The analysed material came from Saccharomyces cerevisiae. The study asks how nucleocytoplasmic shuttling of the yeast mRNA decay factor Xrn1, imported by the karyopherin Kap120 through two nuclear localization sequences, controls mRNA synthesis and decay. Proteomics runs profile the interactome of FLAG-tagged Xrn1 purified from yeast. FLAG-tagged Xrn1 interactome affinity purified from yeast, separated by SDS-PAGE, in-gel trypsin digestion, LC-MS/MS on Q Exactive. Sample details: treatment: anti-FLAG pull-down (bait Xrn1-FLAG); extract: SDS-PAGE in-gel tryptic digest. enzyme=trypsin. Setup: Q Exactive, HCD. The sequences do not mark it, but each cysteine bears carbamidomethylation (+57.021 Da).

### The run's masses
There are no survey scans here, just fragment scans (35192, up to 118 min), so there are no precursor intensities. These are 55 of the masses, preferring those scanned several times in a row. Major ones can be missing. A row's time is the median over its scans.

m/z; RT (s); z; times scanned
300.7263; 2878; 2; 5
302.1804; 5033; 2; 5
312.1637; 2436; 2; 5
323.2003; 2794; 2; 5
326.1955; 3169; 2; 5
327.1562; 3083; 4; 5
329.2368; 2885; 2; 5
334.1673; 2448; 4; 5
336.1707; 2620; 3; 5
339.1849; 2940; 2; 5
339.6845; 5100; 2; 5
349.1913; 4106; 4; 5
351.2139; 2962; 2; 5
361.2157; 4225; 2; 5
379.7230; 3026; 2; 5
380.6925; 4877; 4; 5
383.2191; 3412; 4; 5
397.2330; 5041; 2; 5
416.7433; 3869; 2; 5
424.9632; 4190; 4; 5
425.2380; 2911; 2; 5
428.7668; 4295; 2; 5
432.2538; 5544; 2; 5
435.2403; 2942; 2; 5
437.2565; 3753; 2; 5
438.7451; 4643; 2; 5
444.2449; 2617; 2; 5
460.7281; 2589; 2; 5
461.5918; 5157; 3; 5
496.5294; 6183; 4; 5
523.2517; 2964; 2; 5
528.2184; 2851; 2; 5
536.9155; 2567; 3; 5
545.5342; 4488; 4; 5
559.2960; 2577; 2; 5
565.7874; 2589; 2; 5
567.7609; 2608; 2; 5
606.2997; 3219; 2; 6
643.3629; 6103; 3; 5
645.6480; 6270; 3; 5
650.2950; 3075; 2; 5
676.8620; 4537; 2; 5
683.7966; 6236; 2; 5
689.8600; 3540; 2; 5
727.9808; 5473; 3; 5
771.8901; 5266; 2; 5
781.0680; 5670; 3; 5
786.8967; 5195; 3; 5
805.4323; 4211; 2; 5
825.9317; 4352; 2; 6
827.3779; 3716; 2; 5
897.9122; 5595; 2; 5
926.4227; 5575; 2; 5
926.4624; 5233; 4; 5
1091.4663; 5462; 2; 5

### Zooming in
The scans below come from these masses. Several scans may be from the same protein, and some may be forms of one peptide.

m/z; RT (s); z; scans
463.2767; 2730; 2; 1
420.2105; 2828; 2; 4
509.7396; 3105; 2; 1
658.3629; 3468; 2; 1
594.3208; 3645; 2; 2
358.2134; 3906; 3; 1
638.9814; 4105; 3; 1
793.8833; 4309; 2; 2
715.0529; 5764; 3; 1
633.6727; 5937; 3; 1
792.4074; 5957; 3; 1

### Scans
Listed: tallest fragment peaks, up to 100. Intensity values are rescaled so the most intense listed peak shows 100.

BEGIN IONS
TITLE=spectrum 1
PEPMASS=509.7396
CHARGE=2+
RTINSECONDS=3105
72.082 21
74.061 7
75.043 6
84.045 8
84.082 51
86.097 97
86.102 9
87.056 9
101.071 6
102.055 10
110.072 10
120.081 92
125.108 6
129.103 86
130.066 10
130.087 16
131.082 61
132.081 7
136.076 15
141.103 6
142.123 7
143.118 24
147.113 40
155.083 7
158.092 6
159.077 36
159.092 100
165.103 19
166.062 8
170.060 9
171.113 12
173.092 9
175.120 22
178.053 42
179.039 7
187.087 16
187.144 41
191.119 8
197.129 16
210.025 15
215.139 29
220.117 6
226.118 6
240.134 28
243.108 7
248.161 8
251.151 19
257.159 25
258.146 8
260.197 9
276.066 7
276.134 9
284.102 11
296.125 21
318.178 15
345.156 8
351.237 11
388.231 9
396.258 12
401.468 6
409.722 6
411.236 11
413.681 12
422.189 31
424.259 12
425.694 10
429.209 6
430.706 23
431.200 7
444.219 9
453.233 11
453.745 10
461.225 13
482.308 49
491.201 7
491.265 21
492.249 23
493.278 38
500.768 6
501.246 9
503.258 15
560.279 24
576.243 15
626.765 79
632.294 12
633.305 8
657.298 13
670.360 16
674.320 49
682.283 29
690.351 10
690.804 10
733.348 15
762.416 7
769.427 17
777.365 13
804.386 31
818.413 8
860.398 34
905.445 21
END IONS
Marked peaks: 147.113 is y1; 318.178 is y3; 560.279 is y5; 674.320 is y6; 860.398 is y7; 430.706 is y7(2+); 159.077 is b2; 345.156 is b3; 129.103 is y1-H2O; 130.087 is y1-NH3; 429.209 is y4-NH3; 657.298 is y6-NH3; 422.189 is y7-NH3(2+); 131.082 is a2; 84.045 is immonium Q-NH3; 84.082 is immonium K-NH3; 87.056 is immonium N; 101.071 is immonium Q; 159.092 is immonium W
Peptide call: SAWNNQGNK
Confidence: 0.98
Runners-up: none in contention

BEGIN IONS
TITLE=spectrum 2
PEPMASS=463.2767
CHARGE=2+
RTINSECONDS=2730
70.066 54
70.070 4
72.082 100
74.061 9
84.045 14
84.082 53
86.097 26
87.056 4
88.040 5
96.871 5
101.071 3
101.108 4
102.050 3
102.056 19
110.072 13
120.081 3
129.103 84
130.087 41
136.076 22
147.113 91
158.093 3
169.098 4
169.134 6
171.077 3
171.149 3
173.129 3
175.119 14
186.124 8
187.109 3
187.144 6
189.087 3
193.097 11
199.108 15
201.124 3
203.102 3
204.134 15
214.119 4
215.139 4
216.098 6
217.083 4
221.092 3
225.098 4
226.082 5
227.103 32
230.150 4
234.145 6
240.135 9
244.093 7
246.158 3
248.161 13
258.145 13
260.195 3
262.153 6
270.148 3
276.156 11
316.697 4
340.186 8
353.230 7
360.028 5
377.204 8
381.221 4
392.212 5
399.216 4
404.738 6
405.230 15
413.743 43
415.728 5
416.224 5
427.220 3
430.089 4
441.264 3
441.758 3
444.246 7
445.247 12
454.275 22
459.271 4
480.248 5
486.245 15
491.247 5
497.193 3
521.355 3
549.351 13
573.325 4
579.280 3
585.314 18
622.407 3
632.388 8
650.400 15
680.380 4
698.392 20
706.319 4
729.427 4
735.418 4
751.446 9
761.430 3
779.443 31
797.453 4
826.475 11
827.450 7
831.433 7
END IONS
Marked peaks: 147.113 is y1; 276.156 is y2; 377.204 is y3; 573.325 is y5; 729.427 is y6; 826.475 is y7; 413.743 is y7(2+); 353.230 is b3; 549.351 is b5; 650.400 is b6; 779.443 is b7; 129.103 is y1-H2O; 130.087 is y1-NH3; 258.145 is y2-H2O; 404.738 is y7-H2O(2+); 405.230 is y7-NH3(2+); 632.388 is b6-H2O; 316.697 is b6-H2O(2+); 761.430 is b7-H2O; 381.221 is b7-H2O(2+); 169.134 is a2; 521.355 is a5; 622.407 is a6; 751.446 is a7; 454.275 is p-H2O(2+); 173.129 is int VT-CO; 201.124 is int VT; 427.220 is int PVTE; 70.066 is immonium P; 72.082 is immonium V; 74.061 is immonium T; 84.045 is immonium E-H2O; 84.082 is immonium K-NH3; 101.108 is immonium K; 102.056 is immonium E
Peptide call: VPRPVTEK
Confidence: 0.99
Runners-up: none in contention

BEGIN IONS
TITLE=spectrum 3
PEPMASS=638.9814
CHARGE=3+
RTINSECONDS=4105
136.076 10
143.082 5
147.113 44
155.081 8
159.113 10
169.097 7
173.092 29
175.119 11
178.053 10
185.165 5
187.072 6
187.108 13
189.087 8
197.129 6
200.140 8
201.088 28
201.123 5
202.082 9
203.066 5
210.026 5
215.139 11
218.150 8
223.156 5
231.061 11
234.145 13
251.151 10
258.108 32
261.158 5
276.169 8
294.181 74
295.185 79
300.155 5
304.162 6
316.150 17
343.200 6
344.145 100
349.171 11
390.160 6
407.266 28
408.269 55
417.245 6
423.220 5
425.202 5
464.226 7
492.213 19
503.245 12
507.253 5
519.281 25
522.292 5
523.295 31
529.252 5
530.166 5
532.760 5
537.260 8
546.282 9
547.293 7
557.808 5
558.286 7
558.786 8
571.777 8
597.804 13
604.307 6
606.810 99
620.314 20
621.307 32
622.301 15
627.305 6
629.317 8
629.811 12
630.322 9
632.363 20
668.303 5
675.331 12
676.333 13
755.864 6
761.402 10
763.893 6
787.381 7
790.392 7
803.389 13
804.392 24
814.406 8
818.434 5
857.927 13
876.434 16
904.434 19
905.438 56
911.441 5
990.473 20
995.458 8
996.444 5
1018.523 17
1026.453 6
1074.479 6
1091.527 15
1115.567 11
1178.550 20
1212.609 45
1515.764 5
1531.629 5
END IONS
Marked peaks: 147.113 is y1; 218.150 is y2; 790.392 is y7; 905.438 is y8; 1018.523 is y9; 1115.567 is y10; 558.286 is y10(2+); 1212.609 is y11; 606.810 is y11(2+); 763.893 is y14(2+); 814.406 is y15(2+); 857.927 is y16(2+); 201.088 is b2; 200.140 is y2-H2O; 201.123 is y2-NH3; 597.804 is y11-H2O(2+); 173.092 is a2; 390.160 is int STSN; 558.786 is y10(2+) 13C
Peptide call: AESTSNIPPLDGEEKEAK
Confidence: 0.99
Runners-up: none in contention

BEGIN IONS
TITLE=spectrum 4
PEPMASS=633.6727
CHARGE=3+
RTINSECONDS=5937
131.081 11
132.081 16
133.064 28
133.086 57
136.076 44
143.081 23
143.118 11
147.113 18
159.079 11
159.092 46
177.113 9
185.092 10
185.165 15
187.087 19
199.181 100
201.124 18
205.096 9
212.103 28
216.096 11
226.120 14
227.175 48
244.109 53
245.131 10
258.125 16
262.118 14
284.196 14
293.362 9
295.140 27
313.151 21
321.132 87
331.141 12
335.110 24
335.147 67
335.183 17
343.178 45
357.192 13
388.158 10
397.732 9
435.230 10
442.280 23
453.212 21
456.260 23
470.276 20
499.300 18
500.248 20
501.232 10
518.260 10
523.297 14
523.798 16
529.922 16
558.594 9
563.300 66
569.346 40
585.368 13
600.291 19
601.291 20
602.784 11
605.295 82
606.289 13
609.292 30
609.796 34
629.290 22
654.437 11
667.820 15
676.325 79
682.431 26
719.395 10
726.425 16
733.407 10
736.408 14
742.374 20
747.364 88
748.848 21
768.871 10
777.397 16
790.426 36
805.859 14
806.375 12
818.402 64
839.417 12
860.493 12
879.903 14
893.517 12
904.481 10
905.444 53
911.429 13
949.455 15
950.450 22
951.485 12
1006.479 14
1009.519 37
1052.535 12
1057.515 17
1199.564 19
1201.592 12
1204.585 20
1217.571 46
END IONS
Marked peaks: 147.113 is y1; 518.260 is y4; 605.295 is y5; 676.325 is y6; 747.364 is y7; 818.402 is y8; 1006.479 is y10; 1217.571 is y12; 609.292 is y12(2+); 227.175 is b2; 284.196 is b3; 470.276 is b4; 569.346 is b5; 682.431 is b6; 893.517 is b8; 187.087 is y3-NH3(2+); 500.248 is y4-H2O; 501.232 is y4-NH3; 1199.564 is y12-H2O; 600.291 is y12-H2O(2+); 199.181 is a2; 442.280 is a4; 654.437 is a6; 295.140 is int PNT-H2O; 313.151 is int PNT; 343.178 is int GWV; 357.192 is int LGW; 456.260 is int LGWV; 159.092 is immonium W; 609.796 is y12(2+) 13C
Peptide call: ILGWVLPNTSAAASQQDK
Confidence: 0.99
Runners-up: none in contention

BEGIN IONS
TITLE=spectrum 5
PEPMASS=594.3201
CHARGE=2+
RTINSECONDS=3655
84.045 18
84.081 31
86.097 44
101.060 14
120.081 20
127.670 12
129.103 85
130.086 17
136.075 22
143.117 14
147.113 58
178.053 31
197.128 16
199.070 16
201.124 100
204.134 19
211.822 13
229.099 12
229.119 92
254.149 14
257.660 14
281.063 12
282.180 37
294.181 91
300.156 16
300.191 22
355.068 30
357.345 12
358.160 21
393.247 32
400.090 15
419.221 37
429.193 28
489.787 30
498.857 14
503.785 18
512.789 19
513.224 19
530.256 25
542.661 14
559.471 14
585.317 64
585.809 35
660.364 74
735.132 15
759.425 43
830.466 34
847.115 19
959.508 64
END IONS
Marked peaks: 147.113 is y1; 204.134 is y2; 419.221 is y4; 660.364 is y6; 759.425 is y7; 830.466 is y8; 959.508 is y9; 229.119 is b2; 358.160 is b3; 429.193 is b4; 129.103 is y1-H2O; 130.086 is y1-NH3; 530.256 is y5-NH3; 201.124 is a2; 585.317 is p-H2O(2+); 585.809 is p-NH3(2+); 300.156 is int EAV; 84.045 is immonium E-H2O; 84.081 is immonium K-NH3; 86.097 is immonium L/I
Peptide call: VEEAVLQSQGK
Confidence: 0.99
Runners-up: none in contention

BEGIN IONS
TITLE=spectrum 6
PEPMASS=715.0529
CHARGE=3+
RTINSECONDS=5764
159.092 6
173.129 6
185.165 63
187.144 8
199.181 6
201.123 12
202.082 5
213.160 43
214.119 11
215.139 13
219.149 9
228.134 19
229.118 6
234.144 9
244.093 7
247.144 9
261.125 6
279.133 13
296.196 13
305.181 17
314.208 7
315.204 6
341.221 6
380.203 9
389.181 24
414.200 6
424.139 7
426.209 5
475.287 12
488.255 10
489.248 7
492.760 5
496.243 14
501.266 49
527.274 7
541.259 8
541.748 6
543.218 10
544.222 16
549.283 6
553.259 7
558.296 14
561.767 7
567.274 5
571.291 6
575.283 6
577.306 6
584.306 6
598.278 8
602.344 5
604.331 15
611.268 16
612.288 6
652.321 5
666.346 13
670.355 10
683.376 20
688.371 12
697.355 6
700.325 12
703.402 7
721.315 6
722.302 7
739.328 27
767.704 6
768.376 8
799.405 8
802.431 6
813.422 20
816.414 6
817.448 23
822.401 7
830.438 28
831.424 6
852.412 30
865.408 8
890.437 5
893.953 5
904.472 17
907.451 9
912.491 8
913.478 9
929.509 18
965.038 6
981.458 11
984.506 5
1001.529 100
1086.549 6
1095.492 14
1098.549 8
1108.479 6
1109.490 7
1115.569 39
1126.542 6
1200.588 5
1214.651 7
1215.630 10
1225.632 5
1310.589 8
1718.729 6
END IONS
Marked peaks: 234.144 is y2; 305.181 is y3; 475.287 is y5; 604.331 is y6; 703.402 is y7; 817.448 is y8; 904.472 is y9; 1001.529 is y10; 501.266 is y10(2+); 1115.569 is y11; 558.296 is y11(2+); 1214.651 is y12; 213.160 is b2; 527.274 is b5; 584.306 is b6; 683.376 is b7; 830.438 is b8; 929.509 is b9; 984.506 is y10-NH3; 492.760 is y10-NH3(2+); 1098.549 is y11-NH3; 549.283 is y11-H2O(2+); 567.274 is b6-NH3; 666.346 is b7-NH3; 813.422 is b8-NH3; 912.491 is b9-NH3; 185.165 is a2; 314.208 is a3; 201.123 is int VE-CO; 202.082 is int SN; 214.119 is int VN; 219.149 is int VF-CO; 228.134 is int AGV; 229.118 is int VE; 244.093 is int EN; 247.144 is int VF; 414.200 is int VENA
Peptide call: IVENAGVFVVNPSNVEAVASK
Confidence: 0.99
Runners-up: none in contention

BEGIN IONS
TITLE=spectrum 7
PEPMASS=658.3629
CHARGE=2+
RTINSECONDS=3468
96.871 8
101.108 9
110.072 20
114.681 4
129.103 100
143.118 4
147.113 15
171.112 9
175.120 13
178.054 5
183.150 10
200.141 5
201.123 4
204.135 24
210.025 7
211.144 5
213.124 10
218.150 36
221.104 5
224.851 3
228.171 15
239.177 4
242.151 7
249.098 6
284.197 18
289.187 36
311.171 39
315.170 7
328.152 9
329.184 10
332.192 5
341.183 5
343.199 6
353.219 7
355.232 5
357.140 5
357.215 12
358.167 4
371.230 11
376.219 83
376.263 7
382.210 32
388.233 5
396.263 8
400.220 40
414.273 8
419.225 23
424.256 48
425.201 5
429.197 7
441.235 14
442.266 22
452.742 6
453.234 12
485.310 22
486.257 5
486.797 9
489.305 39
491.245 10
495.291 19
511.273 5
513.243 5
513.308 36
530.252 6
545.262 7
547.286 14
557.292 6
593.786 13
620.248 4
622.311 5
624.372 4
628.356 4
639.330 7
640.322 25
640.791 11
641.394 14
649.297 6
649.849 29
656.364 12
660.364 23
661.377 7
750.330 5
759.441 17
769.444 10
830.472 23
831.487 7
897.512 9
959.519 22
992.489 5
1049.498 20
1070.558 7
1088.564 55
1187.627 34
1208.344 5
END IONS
Compared with scan 5, the neutral mass is about 128.09 Da heavier. Shared peaks include scan 5's y1, y2, y4, y6, y7, y8 and y9. Moved by the same mass: that scan's b3 to 486.257 (b4 here), b4 to 557.292 (b5 here).
Marked peaks: 147.113 is y1; 204.135 is y2; 332.192 is y3; 419.225 is y4; 547.286 is y5; 660.364 is y6; 759.441 is y7; 830.472 is y8; 959.519 is y9; 1088.564 is y10; 1187.627 is y11; 228.171 is b2; 357.215 is b3; 486.257 is b4; 557.292 is b5; 656.364 is b6; 769.444 is b7; 897.512 is b8; 129.103 is y1-H2O; 315.170 is y3-NH3; 530.252 is y5-NH3; 1070.558 is y10-H2O; 211.144 is b2-NH3; 639.330 is b6-NH3; 376.219 is b7-H2O(2+); 101.108 is a1; 649.849 is p-NH3(2+); 284.197 is int AVL; 311.171 is int LQS-H2O; 329.184 is int LQS; 429.197 is int VEEA
Peptide call: KVEEAVLQSQGK
Confidence: 0.99
Runners-up: none in contention

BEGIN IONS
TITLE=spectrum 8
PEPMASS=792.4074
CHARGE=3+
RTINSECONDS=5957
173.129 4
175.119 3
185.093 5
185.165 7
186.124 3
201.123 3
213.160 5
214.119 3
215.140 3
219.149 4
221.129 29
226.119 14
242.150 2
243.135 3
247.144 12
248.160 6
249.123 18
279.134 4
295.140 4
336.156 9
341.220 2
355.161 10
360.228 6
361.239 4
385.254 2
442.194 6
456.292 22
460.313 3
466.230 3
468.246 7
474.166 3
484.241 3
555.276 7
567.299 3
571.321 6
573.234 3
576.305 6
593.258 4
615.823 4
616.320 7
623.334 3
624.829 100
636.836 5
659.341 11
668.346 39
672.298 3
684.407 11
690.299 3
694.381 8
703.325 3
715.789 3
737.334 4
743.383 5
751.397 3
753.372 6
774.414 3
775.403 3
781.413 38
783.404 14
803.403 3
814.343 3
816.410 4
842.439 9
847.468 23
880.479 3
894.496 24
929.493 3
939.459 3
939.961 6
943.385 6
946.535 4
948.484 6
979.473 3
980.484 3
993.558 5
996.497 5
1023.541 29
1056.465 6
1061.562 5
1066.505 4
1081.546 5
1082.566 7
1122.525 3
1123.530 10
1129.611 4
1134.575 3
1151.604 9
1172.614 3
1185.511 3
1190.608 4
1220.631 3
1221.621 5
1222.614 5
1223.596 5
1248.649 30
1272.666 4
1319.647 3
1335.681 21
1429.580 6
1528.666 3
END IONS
Marked peaks: no ion series assigned
Peptide call: none found

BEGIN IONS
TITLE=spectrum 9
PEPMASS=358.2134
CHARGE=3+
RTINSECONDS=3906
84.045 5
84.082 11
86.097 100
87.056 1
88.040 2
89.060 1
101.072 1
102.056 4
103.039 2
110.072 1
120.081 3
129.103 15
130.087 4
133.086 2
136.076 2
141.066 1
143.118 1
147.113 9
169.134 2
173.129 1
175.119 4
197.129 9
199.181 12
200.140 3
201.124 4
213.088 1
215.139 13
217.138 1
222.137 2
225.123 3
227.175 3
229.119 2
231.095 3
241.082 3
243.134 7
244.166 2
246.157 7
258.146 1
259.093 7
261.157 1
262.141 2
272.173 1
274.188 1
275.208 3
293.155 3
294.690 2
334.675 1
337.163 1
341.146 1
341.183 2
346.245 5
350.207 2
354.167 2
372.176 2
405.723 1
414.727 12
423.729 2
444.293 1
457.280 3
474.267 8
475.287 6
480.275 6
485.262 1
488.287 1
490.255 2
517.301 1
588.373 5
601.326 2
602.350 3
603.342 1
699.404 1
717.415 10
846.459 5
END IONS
Marked peaks: 147.113 is y1; 275.208 is y2; 346.245 is y3; 475.287 is y4; 588.373 is y5; 294.690 is y5(2+); 717.415 is y6; 846.459 is y7; 423.729 is y7(2+); 480.275 is y8(2+); 227.175 is b2; 485.262 is b4; 129.103 is y1-H2O; 130.087 is y1-NH3; 457.280 is y4-H2O; 699.404 is y6-H2O; 350.207 is y6-H2O(2+); 414.727 is y7-H2O(2+); 199.181 is a2; 200.140 is int AK; 215.139 is int LE-CO; 225.123 is int LE-H2O; 241.082 is int EE-H2O; 243.134 is int LE; 259.093 is int EE; 354.167 is int LEE-H2O; 372.176 is int LEE; 84.045 is immonium E-H2O; 84.082 is immonium K-NH3; 86.097 is immonium L/I; 102.056 is immonium E
Peptide call: ILEEIEAKK
Confidence: 0.99
Runners-up: none in contention

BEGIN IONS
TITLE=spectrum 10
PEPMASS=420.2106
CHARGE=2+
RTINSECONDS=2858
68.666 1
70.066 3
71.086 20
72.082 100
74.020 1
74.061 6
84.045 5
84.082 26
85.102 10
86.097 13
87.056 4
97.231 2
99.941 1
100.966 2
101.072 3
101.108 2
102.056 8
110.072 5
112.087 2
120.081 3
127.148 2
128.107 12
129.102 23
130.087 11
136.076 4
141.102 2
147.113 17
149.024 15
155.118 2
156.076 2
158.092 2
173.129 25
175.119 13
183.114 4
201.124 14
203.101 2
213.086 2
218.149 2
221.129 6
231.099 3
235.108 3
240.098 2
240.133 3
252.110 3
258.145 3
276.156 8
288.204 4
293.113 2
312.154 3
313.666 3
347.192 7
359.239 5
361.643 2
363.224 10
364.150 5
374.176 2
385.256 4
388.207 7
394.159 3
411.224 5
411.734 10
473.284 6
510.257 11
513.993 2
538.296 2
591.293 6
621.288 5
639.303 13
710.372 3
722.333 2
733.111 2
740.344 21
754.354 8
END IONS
Marked peaks: 147.113 is y1; 276.156 is y2; 347.192 is y3; 510.257 is y4; 639.303 is y5; 740.344 is y6; 201.124 is b2; 129.102 is y1-H2O; 130.087 is y1-NH3; 258.145 is y2-H2O; 621.288 is y5-H2O; 722.333 is y6-H2O; 183.114 is b2-H2O; 312.154 is b3-H2O; 173.129 is a2; 203.101 is int TE-CO; 213.086 is int TE-H2O; 231.099 is int TE; 235.108 is int YA; 293.113 is int EY; 364.150 is int EYA; 394.159 is int TEY; 72.082 is immonium V; 74.061 is immonium T; 84.045 is immonium E-H2O; 84.082 is immonium K-NH3; 101.108 is immonium K; 102.056 is immonium E; 136.076 is immonium Y
Peptide call: VTEYAEK
Confidence: 0.99
Runners-up: none in contention

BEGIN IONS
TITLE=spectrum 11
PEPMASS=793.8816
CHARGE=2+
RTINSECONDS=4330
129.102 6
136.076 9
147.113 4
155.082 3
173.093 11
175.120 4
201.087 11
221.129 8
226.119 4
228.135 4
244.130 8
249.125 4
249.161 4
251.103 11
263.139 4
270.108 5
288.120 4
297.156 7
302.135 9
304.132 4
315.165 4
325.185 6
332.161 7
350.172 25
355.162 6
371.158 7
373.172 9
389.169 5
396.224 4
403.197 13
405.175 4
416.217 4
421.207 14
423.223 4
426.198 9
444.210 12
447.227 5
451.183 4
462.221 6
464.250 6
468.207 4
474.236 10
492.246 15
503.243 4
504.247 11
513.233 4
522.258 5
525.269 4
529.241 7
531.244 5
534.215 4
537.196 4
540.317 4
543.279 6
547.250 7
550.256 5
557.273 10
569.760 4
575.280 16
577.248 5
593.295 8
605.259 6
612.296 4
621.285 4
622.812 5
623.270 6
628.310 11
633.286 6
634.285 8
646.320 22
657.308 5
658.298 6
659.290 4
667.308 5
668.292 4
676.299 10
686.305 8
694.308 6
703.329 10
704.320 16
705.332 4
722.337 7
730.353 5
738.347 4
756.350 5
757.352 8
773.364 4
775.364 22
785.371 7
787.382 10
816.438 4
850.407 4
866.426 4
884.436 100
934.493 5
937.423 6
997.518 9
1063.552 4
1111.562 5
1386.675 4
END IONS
Against scan 3, this peptide measures about 328.17 Da lighter. Recurring here: that scan's b2 and y1. Moved by the same mass: scan 3's y7 to 462.221 (y4 here), y10 to 787.382 (y7 here), y11 to 884.436 (y8 here).
Marked peaks: 147.113 is y1; 462.221 is y4; 577.248 is y5; 787.382 is y7; 884.436 is y8; 997.518 is y9; 1111.562 is y10; 1386.675 is y13; 201.087 is b2; 288.120 is b3; 389.169 is b4; 703.329 is b7; 129.102 is y1-H2O; 444.210 is y4-H2O; 866.426 is y8-H2O; 270.108 is b3-H2O; 371.158 is b4-H2O; 686.305 is b7-NH3; 173.093 is a2; 785.371 is p-NH3(2+); 297.156 is int SNI-H2O; 315.165 is int SNI; 325.185 is int NIP; 416.217 is int TSNI; 423.223 is int PPLD
Peptide call: AESTSNIPPLDGEEK
Confidence: 0.99
Runners-up: none in contention

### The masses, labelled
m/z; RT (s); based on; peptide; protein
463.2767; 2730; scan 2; VPRPVTEK; VMA1
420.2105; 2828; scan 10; VTEYAEK; VMA1
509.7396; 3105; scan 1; SAWNNQGNK; SPT5
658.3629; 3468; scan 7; KVEEAVLQSQGK; NUG1
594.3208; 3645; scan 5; VEEAVLQSQGK; NUG1
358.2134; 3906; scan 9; ILEEIEAKK; NUG1
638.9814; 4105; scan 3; AESTSNIPPLDGEEKEAK; SPT5
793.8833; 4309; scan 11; AESTSNIPPLDGEEK; SPT5
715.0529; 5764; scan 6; IVENAGVFVVNPSNVEAVASK; SPT5
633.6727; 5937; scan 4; ILGWVLPNTSAAASQQDK; NUG1
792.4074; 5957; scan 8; unlabelled; -

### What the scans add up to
- Scans 1, 3, 6 and 11: 4 peptides of Transcription elongation factor SPT5 (SPT5, P27692). These scans cover residues 55-72, 738-758 and 1043-1051 of its 1063 residues.
- Scans 2 and 10: 2 peptides of V-type proton ATPase catalytic subunit A (VMA1, P17255). These scans cover residues 220-227 and 522-528 of its 1071 residues.
- Scans 4, 5, 7 and 9: 4 peptides of Nuclear GTP-binding protein NUG1 (NUG1, P40010). These scans cover residues 60-68, 195-206 and 449-466 of its 520 residues.